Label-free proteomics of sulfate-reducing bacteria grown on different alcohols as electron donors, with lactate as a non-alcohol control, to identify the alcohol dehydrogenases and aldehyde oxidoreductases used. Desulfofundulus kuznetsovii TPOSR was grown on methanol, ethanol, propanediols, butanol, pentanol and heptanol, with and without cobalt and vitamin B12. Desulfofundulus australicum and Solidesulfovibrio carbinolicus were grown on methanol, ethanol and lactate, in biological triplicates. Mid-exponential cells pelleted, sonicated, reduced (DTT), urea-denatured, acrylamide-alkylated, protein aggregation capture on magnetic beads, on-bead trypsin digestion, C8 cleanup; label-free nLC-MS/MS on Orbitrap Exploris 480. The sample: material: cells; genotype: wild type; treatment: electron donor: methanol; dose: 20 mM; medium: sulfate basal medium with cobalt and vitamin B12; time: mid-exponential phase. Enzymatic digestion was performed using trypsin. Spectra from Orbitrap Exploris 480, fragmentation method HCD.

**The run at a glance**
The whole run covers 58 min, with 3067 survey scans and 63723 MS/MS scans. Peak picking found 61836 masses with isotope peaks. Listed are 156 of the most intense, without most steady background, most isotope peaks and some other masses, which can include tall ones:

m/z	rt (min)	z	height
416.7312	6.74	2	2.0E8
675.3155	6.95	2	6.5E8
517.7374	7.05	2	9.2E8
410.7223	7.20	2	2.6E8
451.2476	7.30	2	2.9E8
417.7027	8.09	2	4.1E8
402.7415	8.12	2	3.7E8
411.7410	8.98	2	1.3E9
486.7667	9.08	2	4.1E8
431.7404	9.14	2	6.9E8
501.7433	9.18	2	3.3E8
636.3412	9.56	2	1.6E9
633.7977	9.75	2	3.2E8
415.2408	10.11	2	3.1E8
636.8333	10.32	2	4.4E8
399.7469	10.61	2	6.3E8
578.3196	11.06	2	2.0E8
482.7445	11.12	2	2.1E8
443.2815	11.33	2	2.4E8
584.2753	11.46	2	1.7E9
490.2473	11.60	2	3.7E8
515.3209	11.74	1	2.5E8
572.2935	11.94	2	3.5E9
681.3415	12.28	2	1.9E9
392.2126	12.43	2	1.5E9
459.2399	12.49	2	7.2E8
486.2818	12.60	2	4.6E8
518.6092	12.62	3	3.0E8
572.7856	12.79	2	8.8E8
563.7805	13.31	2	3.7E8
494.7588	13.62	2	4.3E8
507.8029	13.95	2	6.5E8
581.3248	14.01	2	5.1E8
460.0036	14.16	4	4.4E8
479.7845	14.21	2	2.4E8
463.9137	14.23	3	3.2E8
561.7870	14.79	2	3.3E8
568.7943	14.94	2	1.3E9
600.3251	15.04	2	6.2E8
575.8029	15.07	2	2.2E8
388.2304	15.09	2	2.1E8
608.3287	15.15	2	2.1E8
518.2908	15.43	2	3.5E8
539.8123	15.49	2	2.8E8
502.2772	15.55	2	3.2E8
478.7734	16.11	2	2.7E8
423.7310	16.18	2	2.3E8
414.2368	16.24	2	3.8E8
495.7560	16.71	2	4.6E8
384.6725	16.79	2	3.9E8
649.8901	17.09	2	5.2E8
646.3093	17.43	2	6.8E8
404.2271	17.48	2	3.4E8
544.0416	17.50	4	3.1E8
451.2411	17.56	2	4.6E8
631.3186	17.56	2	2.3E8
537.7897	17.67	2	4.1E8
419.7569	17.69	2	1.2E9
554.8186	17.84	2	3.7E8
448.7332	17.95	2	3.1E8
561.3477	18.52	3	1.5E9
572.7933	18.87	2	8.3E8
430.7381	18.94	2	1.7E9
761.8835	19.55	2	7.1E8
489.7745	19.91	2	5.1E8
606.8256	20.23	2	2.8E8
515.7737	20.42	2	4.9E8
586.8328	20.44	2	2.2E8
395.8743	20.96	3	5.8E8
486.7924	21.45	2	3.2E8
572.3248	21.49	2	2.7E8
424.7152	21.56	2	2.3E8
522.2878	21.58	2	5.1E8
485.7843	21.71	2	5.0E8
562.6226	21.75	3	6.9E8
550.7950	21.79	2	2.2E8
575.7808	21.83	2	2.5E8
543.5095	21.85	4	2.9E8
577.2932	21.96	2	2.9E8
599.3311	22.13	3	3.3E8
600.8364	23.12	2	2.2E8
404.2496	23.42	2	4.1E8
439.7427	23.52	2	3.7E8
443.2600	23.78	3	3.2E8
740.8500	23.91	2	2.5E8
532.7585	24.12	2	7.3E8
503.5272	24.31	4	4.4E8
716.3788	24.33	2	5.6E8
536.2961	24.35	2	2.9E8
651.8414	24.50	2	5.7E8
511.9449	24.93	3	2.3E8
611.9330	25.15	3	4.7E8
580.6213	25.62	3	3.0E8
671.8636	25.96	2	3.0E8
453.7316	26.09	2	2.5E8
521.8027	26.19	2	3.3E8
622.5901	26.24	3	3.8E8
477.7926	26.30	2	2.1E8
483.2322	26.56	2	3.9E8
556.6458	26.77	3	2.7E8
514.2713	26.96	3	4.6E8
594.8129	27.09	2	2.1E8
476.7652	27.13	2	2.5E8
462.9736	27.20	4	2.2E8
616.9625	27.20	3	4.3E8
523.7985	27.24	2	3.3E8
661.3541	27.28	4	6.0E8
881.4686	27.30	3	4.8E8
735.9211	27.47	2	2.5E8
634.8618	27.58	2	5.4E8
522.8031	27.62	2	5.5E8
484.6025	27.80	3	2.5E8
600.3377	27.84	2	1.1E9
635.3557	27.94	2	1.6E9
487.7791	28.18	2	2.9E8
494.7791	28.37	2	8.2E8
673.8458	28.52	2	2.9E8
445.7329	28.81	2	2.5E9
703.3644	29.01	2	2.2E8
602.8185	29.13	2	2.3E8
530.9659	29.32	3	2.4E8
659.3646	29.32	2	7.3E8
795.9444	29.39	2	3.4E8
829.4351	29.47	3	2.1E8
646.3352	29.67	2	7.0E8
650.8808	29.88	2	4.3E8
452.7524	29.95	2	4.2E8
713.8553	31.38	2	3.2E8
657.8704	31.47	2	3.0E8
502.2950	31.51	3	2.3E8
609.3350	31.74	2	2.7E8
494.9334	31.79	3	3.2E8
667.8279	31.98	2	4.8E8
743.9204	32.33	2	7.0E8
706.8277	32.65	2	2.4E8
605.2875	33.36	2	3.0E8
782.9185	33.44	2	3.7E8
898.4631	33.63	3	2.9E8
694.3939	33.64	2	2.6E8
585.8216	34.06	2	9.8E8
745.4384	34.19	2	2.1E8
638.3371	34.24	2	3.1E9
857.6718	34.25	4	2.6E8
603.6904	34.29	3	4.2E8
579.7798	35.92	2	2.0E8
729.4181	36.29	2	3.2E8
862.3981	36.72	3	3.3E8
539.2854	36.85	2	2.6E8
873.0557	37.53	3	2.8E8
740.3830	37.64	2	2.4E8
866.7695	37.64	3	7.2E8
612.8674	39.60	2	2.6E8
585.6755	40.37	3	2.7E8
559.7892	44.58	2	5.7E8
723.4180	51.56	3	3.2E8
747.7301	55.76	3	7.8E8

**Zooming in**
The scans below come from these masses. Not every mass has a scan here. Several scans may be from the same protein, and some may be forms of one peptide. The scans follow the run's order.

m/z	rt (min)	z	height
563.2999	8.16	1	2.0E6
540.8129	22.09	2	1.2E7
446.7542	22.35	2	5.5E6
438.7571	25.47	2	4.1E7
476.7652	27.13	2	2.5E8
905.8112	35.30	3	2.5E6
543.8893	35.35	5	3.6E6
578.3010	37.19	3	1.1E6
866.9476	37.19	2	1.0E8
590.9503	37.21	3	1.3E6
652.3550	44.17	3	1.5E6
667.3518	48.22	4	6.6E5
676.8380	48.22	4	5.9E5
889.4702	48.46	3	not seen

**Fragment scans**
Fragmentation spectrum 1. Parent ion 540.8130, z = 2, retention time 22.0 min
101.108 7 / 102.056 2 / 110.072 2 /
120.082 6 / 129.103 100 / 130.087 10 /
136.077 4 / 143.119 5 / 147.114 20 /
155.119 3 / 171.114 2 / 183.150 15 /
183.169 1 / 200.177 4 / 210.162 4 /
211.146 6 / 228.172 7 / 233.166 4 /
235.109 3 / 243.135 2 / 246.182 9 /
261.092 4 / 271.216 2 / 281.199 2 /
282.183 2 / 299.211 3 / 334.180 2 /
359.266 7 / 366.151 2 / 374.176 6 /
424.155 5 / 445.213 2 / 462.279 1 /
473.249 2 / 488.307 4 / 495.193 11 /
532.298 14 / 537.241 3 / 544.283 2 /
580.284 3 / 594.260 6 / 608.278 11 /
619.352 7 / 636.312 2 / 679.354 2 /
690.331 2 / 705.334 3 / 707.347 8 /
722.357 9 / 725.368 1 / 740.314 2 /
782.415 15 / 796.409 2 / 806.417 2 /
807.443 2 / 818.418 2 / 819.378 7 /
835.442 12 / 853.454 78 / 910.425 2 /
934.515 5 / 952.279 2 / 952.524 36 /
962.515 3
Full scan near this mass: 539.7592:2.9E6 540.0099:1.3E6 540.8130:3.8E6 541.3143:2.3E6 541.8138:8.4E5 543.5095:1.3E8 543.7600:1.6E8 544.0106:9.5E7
Proposed peptides:
  KVAYMELVK | very high, 99%
From: Thiol peroxidase (C3Y92_17905, A0A4P6HS53, Solidesulfovibrio carbinolicus)
Annotation:
- y1, 147.114
- y2, 246.182
- y3, 359.266
- y4, 488.307
- y5, 619.352
- y6, 782.415
- y7, 853.454
- y8, 952.524
- b2, 228.172
- b3, 299.211
- b4, 462.279
- b6, 722.357
- b7, 835.442
- b8, 934.515
- y1-H2O, 129.103
- y1-NH3, 130.087
- b2-H2O, 210.162
- b2-NH3, 211.146
- b3-H2O, 281.199
- b3-NH3, 282.183
- b6-NH3, 705.334
- b7-NH3, 818.418
- a1, 101.108
- a2, 200.177
- a3, 271.216
- a7, 807.443
- p-NH3++, 532.298
- VA-CO internal, 143.119
- VA internal, 171.114
- AY internal, 235.109
- EL internal, 243.135
- ME internal, 261.092
- VAY internal, 334.180
- AYM internal, 366.151
- MEL internal, 374.176
- YME internal, 424.155
- MELV internal, 473.249
- AYME internal, 495.193
- YMEL internal, 537.241
- imm. E, 102.056
- imm. Y, 136.077

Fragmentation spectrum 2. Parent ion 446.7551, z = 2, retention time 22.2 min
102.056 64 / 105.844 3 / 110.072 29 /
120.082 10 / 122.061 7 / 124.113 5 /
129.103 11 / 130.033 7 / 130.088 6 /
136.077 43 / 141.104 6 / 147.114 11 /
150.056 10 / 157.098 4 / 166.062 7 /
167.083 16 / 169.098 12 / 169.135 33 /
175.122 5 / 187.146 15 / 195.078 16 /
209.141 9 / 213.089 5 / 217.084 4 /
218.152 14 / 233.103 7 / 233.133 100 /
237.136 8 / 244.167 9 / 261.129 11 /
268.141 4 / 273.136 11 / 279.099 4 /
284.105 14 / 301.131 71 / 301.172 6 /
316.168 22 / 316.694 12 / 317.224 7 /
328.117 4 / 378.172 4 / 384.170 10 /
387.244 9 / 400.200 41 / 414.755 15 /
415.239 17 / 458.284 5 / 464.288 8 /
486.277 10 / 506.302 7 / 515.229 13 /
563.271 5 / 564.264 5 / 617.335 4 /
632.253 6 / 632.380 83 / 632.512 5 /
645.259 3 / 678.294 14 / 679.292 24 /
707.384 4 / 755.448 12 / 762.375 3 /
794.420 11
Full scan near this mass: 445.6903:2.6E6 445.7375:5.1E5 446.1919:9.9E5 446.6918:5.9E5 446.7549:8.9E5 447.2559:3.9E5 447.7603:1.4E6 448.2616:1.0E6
Proposed peptides:
  M[Oxidation]IPAFVAK | very high, 98%
From: NADH:ubiquinone oxidoreductase 30kDa subunit domain-containing protein (C3Y92_12735, A0A4P6HN41, Solidesulfovibrio carbinolicus)
Annotation:
- y1, 147.114
- y2, 218.152
- y3, 317.224
- y4, 464.288
- y6, 632.380
- y6++, 316.694
- b2, 261.129
- y1-H2O, 129.103
- y1-NH3, 130.088
- a2, 233.133
- p-CH4SO++, 414.755
- PAF internal, 316.168
- PAFV internal, 415.239
- PAFVA internal, 486.277
- imm. F, 120.082

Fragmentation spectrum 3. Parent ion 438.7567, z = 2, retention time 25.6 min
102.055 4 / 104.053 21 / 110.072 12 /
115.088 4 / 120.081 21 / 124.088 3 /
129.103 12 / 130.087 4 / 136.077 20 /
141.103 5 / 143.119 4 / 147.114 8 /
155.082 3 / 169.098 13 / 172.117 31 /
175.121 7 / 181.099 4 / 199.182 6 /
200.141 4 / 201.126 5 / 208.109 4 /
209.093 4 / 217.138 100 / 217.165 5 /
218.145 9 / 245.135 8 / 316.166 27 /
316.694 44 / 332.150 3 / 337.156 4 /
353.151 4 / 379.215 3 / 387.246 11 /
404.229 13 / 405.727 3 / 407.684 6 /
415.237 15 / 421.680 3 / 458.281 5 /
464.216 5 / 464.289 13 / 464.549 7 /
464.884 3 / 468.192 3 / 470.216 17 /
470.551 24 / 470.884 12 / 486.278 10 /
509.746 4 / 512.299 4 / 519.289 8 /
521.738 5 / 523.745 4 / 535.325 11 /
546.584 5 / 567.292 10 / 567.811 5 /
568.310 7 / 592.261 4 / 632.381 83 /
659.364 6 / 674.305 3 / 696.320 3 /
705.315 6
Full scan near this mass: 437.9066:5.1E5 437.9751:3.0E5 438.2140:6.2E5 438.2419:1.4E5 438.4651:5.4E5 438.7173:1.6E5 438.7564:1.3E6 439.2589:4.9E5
Compared with scan 2, this peptide measures about 16.00 Da lighter. Recurring here: that scan's y1, y4, y6 and y6++. Shifted by that mass: that scan's b2 to 245.135.
Proposed peptides:
  MIPAFVAK | high, 95%
From: NADH:ubiquinone oxidoreductase 30kDa subunit domain-containing protein (C3Y92_12735, A0A4P6HN41, Solidesulfovibrio carbinolicus)
Annotation:
- y1, 147.114
- y4, 464.289
- y5, 535.325
- y6, 632.381
- y6++, 316.694
- b2, 245.135
- b6, 659.364
- y1-H2O, 129.103
- y1-NH3, 130.087
- y2-H2O, 200.141
- y2-NH3, 201.126
- a2, 217.138
- PA-CO internal, 141.103
- PA internal, 169.098
- PAF internal, 316.166
- PAFV internal, 415.237
- PAFVA internal, 486.278
- imm. M, 104.053
- imm. F, 120.081

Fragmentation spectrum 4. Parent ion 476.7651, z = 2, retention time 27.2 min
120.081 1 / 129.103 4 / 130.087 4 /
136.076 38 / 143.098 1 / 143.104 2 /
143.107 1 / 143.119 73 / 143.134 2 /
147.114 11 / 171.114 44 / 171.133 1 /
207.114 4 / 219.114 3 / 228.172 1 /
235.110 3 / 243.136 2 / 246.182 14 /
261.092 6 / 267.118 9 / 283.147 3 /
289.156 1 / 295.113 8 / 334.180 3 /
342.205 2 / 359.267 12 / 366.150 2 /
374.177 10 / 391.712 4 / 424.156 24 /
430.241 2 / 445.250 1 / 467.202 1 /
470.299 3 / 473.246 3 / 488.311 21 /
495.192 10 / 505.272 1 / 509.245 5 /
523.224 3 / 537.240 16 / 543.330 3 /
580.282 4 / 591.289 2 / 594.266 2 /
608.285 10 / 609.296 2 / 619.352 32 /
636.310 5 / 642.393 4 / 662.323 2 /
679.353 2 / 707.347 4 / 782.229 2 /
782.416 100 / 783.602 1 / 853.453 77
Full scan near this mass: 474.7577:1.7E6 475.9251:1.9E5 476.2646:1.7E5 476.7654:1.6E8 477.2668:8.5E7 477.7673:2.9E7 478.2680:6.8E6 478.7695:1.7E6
Compared with scan 1, this peptide measures about 128.10 Da lighter. Shared peaks include scan 1's y1, y2, y3, y4, y5, y6 and y7. Shifted by that mass: that scan's b3 to 171.114 (b2 here), b4 to 334.180 (b3 here), b6 to 594.266 (b5 here), b7 to 707.347 (b6 here).
Proposed peptides:
  VAYMELVK | very high, 99%
From: Thiol peroxidase (C3Y92_17905, A0A4P6HS53, Solidesulfovibrio carbinolicus)
Annotation:
- y1, 147.114
- y2, 246.182
- y3, 359.267
- y4, 488.311
- y5, 619.352
- y6, 782.416
- y6++, 391.712
- y7, 853.453
- b2, 171.114
- b3, 334.180
- b5, 594.266
- b6, 707.347
- y1-H2O, 129.103
- y1-NH3, 130.087
- y2-H2O, 228.172
- y4-H2O, 470.299
- a2, 143.119
- a6, 679.353
- AY-CO internal, 207.114
- AY internal, 235.110
- EL internal, 243.136
- ME internal, 261.092
- YM-CO internal, 267.118
- YM internal, 295.113
- ELV internal, 342.205
- AYM internal, 366.150
- MEL internal, 374.177
- YME internal, 424.156
- MELV internal, 473.246
- AYME internal, 495.192
- YMEL internal, 537.240
- imm. Y, 136.076

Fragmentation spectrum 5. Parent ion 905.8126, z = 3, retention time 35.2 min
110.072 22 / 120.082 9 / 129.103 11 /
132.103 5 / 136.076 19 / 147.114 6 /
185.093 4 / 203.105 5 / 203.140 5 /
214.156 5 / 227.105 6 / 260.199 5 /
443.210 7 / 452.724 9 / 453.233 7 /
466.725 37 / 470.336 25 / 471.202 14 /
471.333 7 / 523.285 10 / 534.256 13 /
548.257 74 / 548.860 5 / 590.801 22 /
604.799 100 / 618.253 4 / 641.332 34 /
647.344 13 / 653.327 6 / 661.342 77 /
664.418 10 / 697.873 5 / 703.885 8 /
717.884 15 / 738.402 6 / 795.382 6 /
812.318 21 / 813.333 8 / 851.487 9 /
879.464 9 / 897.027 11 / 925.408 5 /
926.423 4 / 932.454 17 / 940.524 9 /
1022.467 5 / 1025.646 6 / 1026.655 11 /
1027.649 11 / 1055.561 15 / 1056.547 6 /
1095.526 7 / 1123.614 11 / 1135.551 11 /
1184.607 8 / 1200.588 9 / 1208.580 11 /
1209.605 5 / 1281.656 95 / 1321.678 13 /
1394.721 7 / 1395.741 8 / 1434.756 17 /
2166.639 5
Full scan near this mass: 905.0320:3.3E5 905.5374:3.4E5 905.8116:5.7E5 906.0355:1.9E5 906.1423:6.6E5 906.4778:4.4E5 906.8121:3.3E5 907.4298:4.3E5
Proposed peptides:
  FEGHPNLHYLLLPEDFEGHPLIK | very high, 99%
From: NADH:ubiquinone oxidoreductase 30kDa subunit domain-containing protein (C3Y92_12735, A0A4P6HN41, Solidesulfovibrio carbinolicus)
Annotation:
- y1, 147.114
- y2, 260.199
- y4, 470.336
- y6, 664.418
- y8, 940.524
- y9, 1055.561
- y10, 1184.607
- y11, 1281.656
- y11++, 641.332
- y12++, 697.873
- b4, 471.202
- b7, 795.382
- b8++, 466.725
- b9++, 548.257
- b10, 1208.580
- b10++, 604.799
- b11, 1321.678
- b11++, 661.342
- b12, 1434.756
- b12++, 717.884
- y1-H2O, 129.103
- PE internal, 227.105
- PNLHYL internal, 738.402
- imm. H, 110.072
- imm. F, 120.082
- imm. Y, 136.076

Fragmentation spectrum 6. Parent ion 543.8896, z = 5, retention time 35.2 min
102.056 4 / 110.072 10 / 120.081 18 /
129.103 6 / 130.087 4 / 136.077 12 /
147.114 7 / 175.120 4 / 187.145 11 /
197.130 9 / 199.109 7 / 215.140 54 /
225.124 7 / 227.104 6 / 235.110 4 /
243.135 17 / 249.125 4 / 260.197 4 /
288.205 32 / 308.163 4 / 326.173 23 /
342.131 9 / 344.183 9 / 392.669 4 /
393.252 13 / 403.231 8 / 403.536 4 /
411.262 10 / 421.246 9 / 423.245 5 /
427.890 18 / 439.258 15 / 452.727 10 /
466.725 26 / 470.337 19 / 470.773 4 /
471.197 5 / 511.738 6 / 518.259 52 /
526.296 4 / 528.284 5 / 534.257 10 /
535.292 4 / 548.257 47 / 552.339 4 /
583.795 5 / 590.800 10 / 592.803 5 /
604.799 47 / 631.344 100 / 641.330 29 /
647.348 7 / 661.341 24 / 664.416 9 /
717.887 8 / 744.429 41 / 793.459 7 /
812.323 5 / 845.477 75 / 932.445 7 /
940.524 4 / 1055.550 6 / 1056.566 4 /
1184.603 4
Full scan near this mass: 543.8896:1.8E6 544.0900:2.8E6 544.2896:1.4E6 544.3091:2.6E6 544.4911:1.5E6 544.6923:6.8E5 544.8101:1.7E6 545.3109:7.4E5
The same neutral mass as scan 5, at another charge and at about the same time. Shared peaks include scan 5's y1, y2, y4, y6, y8, y9, y10 and y11++.
Proposed peptides:
  FEGHPNLHYLLLPEDFEGHPLIK | very high, 99%
From: NADH:ubiquinone oxidoreductase 30kDa subunit domain-containing protein (C3Y92_12735, A0A4P6HN41, Solidesulfovibrio carbinolicus)
Annotation:
- y1, 147.114
- y2, 260.197
- y3++, 187.145
- y4, 470.337
- y6, 664.416
- y7, 793.459
- y8, 940.524
- y8++, 470.773
- y9, 1055.550
- y9++, 528.284
- y10, 1184.603
- y10++, 592.803
- y11++, 641.330
- y11+++, 427.890
- b4, 471.197
- b8, 932.445
- b8++, 466.725
- b9++, 548.257
- b10++, 604.799
- b10+++, 403.536
- b11++, 661.341
- b12++, 717.887
- y1-H2O, 129.103
- y1-NH3, 130.087
- y10-H2O++, 583.795
- a2, 249.125
- PED internal, 342.131
- imm. E, 102.056
- imm. H, 110.072
- imm. F, 120.081
- imm. Y, 136.077

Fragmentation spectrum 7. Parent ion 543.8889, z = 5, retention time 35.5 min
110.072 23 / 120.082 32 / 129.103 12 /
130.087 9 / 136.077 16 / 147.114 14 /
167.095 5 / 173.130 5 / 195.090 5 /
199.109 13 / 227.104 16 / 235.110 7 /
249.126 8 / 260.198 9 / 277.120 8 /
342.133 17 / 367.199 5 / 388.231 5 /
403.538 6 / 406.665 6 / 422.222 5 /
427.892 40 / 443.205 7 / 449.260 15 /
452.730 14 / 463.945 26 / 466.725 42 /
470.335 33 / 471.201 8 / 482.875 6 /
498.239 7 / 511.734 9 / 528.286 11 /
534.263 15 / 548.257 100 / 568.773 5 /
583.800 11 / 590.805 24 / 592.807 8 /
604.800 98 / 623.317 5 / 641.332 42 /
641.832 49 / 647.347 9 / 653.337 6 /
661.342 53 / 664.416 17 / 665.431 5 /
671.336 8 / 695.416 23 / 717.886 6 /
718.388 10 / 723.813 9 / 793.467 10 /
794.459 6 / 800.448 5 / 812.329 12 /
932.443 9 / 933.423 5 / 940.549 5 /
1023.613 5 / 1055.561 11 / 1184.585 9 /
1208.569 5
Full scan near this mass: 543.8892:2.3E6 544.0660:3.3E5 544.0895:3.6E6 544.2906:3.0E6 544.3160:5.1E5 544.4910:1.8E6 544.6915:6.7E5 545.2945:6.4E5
Same precursor as scan 6 and at about the same time. Shared peaks include scan 6's y6, y7, y9, y9++, y10, y10++, y11++ and y11+++.
Proposed peptides:
  FEGHPNLHYLLLPEDFEGHPLIK | very high, 99%
From: NADH:ubiquinone oxidoreductase 30kDa subunit domain-containing protein (C3Y92_12735, A0A4P6HN41, Solidesulfovibrio carbinolicus)
Annotation:
- y1, 147.114
- y2, 260.198
- y4, 470.335
- y6, 664.416
- y7, 793.467
- y8, 940.549
- y9, 1055.561
- y9++, 528.286
- y10, 1184.585
- y10++, 592.807
- y11++, 641.332
- y11+++, 427.892
- b2, 277.120
- b4, 471.201
- b8, 932.443
- b8++, 466.725
- b9++, 548.257
- b10, 1208.569
- b10++, 604.800
- b10+++, 403.538
- b11++, 661.342
- b12++, 717.886
- y1-H2O, 129.103
- y1-NH3, 130.087
- y7-H2O++, 388.231
- y10-H2O++, 583.800
- a2, 249.126
- a4, 443.205
- GH-CO internal, 167.095
- GH internal, 195.090
- PE-CO internal, 199.109
- PE internal, 227.104
- PED internal, 342.133
- imm. H, 110.072
- imm. F, 120.082
- imm. Y, 136.077
- y11++ isotope, 641.832
- b12++ isotope, 718.388

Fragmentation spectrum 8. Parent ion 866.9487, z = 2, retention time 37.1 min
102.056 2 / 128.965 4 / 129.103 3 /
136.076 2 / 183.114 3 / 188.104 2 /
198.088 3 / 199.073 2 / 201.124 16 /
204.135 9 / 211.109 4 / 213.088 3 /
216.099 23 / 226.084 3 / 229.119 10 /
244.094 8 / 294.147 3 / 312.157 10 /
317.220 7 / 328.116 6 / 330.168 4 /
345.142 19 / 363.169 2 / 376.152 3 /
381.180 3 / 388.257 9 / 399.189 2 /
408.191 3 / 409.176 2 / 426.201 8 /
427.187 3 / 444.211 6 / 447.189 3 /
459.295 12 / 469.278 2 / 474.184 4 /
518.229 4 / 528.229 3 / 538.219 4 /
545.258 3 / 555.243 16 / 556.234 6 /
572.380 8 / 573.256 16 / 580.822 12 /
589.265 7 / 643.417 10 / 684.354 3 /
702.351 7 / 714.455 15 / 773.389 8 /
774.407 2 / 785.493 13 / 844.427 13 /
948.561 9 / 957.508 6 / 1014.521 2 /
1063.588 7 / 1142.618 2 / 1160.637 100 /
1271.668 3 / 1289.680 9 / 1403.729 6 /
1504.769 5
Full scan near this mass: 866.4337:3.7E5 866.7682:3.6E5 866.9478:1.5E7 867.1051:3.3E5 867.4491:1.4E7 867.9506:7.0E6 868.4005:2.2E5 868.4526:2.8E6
Proposed peptides:
  EVTNEPDYAAALAALGK | very high, 99%
From: Thiol peroxidase (C3Y92_17905, A0A4P6HS53, Solidesulfovibrio carbinolicus)
Annotation:
- y2, 204.135
- y3, 317.220
- y4, 388.257
- y5, 459.295
- y6, 572.380
- y7, 643.417
- y8, 714.455
- y9, 785.493
- y10, 948.561
- y11, 1063.588
- y12, 1160.637
- y12++, 580.822
- y13, 1289.680
- y14, 1403.729
- y15, 1504.769
- b2, 229.119
- b3, 330.168
- b4, 444.211
- b5, 573.256
- y1-H2O, 129.103
- y12-H2O, 1142.618
- y13-H2O, 1271.668
- b2-H2O, 211.109
- b3-H2O, 312.157
- b4-H2O, 426.201
- b4-NH3, 427.187
- b5-H2O, 555.243
- a1, 102.056
- a2, 201.124
- a5, 545.258
- TN-CO internal, 188.104
- TN-H2O internal, 198.088
- PD internal, 213.088
- TN internal, 216.099
- NE-H2O internal, 226.084
- NE internal, 244.094
- TNE internal, 345.142
- PDY internal, 376.152
- PDYA internal, 447.189
- PDYAA internal, 518.229
- PDYAAA internal, 589.265
- imm. Y, 136.076

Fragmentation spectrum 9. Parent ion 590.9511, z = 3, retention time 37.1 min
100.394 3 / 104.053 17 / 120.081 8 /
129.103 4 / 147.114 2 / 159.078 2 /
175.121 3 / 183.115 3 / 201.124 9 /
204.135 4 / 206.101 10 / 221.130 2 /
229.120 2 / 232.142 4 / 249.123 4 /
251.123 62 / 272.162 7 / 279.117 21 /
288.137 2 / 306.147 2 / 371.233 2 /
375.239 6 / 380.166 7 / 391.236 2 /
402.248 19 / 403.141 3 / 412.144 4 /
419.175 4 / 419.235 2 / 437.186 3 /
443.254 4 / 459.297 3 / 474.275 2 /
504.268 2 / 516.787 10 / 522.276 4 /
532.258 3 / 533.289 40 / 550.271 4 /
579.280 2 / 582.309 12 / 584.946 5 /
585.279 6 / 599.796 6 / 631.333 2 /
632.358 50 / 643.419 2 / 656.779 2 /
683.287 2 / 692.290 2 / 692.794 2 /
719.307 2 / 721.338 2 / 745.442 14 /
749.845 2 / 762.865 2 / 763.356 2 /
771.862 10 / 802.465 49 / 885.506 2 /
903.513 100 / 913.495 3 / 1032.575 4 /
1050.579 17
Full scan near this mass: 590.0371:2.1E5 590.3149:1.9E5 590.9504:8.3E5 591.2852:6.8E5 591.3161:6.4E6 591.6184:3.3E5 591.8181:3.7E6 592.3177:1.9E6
Proposed peptides:
  EVTNEPDYAAALAALGK plus a potassium ion in place of a proton (+37.956 Da), site not determined | very low, 35%
  something unlisted | moderate, 65%
From: Thiol peroxidase (C3Y92_17905, A0A4P6HS53, Solidesulfovibrio carbinolicus), if the peptide is right
Annotation:
- y1, 147.114
- y2, 204.135
- y5, 459.297
- y7, 643.419
- y12++, 599.796
- y14++, 721.338
- y15++, 771.862
- b2, 229.120
- y1-H2O, 129.103
- y4-NH3, 371.233
- y15-H2O++, 762.865
- y15-NH3++, 763.356
- a2, 201.124
- p-H2O+++, 584.946
- p-NH3+++, 585.279

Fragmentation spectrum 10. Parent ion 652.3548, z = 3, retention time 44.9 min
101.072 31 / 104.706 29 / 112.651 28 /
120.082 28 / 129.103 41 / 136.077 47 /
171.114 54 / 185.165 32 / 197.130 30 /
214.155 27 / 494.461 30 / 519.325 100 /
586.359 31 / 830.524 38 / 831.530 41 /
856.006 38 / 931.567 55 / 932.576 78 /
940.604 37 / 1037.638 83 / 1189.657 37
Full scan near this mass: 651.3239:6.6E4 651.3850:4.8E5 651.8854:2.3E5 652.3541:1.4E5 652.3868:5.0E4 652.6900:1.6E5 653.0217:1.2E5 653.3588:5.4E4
Proposed peptides: no confident match

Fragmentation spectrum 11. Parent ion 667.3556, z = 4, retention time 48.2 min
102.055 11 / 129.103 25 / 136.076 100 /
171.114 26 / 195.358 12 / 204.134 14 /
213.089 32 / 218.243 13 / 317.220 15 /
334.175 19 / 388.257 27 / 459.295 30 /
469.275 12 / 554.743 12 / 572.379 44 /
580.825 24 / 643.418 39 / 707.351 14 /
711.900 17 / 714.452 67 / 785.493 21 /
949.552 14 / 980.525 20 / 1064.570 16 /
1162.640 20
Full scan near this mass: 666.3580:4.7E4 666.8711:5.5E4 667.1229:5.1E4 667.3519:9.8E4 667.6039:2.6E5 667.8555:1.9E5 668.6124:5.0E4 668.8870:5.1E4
Compared with scan 8, the neutral mass is about 933.51 Da heavier. The peaks in common include that scan's y3, y4, y5, y6, y7, y8, y9 and y12++. Shifted by that mass: scan 8's b2 to 1162.640 (b10 here).
Proposed peptides:
  VAYMELVKEVTNEPDYAAALAALGK | very high, 99%
From: Thiol peroxidase (C3Y92_17905, A0A4P6HS53, Solidesulfovibrio carbinolicus)
Annotation:
- y2, 204.134
- y3, 317.220
- y4, 388.257
- y5, 459.295
- y6, 572.379
- y7, 643.418
- y8, 714.452
- y9, 785.493
- y12++, 580.825
- y19++, 980.525
- b2, 171.114
- b3, 334.175
- b6, 707.351
- b10, 1162.640
- y1-H2O, 129.103
- PD internal, 213.089
- imm. E, 102.055
- imm. Y, 136.076

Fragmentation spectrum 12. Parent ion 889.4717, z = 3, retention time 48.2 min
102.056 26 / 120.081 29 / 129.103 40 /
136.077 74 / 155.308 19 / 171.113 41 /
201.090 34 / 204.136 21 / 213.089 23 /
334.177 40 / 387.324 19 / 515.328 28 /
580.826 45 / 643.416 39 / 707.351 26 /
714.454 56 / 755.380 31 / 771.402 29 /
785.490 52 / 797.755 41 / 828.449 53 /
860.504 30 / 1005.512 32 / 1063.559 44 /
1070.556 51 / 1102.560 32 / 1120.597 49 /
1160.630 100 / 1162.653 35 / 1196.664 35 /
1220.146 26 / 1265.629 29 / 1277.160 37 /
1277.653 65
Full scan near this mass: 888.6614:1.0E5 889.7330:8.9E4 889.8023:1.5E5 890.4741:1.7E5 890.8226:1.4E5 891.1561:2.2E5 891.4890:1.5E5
Same neutral mass as scan 11, in a different charge state and at about the same time. The peaks in common include scan 11's b2, b3, b6, y2, y7, y8, y9 and y12++.
Proposed peptides:
  VAYMELVKEVTNEPDYAAALAALGK | high, 90%
From: Thiol peroxidase (C3Y92_17905, A0A4P6HS53, Solidesulfovibrio carbinolicus)
Annotation:
- y2, 204.136
- y7, 643.416
- y8, 714.454
- y9, 785.490
- y12, 1160.630
- y12++, 580.826
- b2, 171.113
- b3, 334.177
- b6, 707.351
- b9, 1063.559
- y1-H2O, 129.103
- PD internal, 213.089
- imm. E, 102.056
- imm. Y, 136.077

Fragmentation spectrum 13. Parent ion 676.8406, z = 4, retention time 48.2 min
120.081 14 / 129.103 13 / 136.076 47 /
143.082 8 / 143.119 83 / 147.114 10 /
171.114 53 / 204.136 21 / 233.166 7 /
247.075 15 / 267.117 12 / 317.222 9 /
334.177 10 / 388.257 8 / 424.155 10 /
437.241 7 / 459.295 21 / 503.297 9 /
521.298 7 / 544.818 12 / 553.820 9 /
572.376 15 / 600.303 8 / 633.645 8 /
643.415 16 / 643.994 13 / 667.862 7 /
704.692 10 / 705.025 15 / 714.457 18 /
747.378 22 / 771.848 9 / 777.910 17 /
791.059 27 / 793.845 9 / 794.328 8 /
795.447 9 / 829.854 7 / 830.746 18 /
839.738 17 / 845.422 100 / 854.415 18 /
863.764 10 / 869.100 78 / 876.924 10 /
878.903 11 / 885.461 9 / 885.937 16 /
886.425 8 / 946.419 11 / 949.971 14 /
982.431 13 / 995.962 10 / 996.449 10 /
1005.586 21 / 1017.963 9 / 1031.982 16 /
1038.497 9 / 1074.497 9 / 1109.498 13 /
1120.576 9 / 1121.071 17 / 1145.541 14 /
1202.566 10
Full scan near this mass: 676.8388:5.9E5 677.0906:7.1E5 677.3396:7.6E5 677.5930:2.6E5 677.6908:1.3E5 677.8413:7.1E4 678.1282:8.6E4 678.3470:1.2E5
Relative to scan 11, this peptide measures about 37.94 Da heavier. Shared peaks include that scan's b3, y2, y3, y4, y5, y6, y7 and y8.
Proposed peptides:
  VAYMELVKEVTNEPDYAAALAALGK plus a calcium ion in place of two protons (+37.947 Da), site not determined | high, 90%
From: Thiol peroxidase (C3Y92_17905, A0A4P6HS53, Solidesulfovibrio carbinolicus)
Annotation:
- y1, 147.114
- y2, 204.136
- y3, 317.222
- y4, 388.257
- y5, 459.295
- y6, 572.376
- y7, 643.415
- y8, 714.457
- y15++, 771.848
- y17++, 885.937
- y18++, 949.971
- y18+++, 633.645
- y21++, 1120.576
- y21+++, 747.378
- y22+++, 791.059
- y23+++, 845.422
- y24+++, 869.100
- b2, 171.114
- b3, 334.177
- b15++, 878.903
- b17++, 995.962
- y1-H2O, 129.103
- y17-H2O++, 876.924
- a2, 143.119
- AA internal, 143.082
- YME internal, 424.155
- imm. Y, 136.076
- y21++ isotope, 1121.071

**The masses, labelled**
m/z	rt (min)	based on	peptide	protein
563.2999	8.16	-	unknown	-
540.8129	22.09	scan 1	KVAYMELVK	Thiol peroxidase (A0A4P6HS53)
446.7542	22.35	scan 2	M[Oxidation]IPAFVAK	NADH:ubiquinone oxidoreductase 30kDa subunit domain-containing protein (A0A4P6HN41)
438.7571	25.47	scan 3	MIPAFVAK	NADH:ubiquinone oxidoreductase 30kDa subunit domain-containing protein (A0A4P6HN41)
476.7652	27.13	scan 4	VAYMELVK	Thiol peroxidase (A0A4P6HS53)
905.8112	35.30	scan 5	FEGHPNLHYLLLPEDFEGHPLIK	NADH:ubiquinone oxidoreductase 30kDa subunit domain-containing protein (A0A4P6HN41)
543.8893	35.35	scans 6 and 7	FEGHPNLHYLLLPEDFEGHPLIK	NADH:ubiquinone oxidoreductase 30kDa subunit domain-containing protein (A0A4P6HN41)
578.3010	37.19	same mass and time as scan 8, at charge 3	EVTNEPDYAAALAALGK	Thiol peroxidase (A0A4P6HS53)
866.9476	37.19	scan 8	EVTNEPDYAAALAALGK	Thiol peroxidase (A0A4P6HS53)
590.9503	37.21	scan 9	EVTNEPDYAAALAALGK with a potassium ion in place of a proton (+37.956 Da) (unlocalised) (only a guess)	Thiol peroxidase (A0A4P6HS53), if the peptide is right
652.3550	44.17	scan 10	unknown	-
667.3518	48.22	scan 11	VAYMELVKEVTNEPDYAAALAALGK	Thiol peroxidase (A0A4P6HS53)
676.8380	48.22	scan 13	VAYMELVKEVTNEPDYAAALAALGK with a calcium ion in place of two protons (+37.947 Da); the site is not settled	Thiol peroxidase (A0A4P6HS53)
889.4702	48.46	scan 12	VAYMELVKEVTNEPDYAAALAALGK	Thiol peroxidase (A0A4P6HS53)

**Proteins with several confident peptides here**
- Scans 1, 4, 8, 11, 12 and 13: 4 peptides of Thiol peroxidase (C3Y92_17905, A0A4P6HS53, Solidesulfovibrio carbinolicus). These scans cover residues 144-169 of its 171 residues. Scan 9 may belong here too.
- Scans 2, 3, 5, 6 and 7: 2 peptides of NADH:ubiquinone oxidoreductase 30kDa subunit domain-containing protein (C3Y92_12735, A0A4P6HN41, Solidesulfovibrio carbinolicus). These scans cover residues 1-8 and 114-136 of its 182 residues.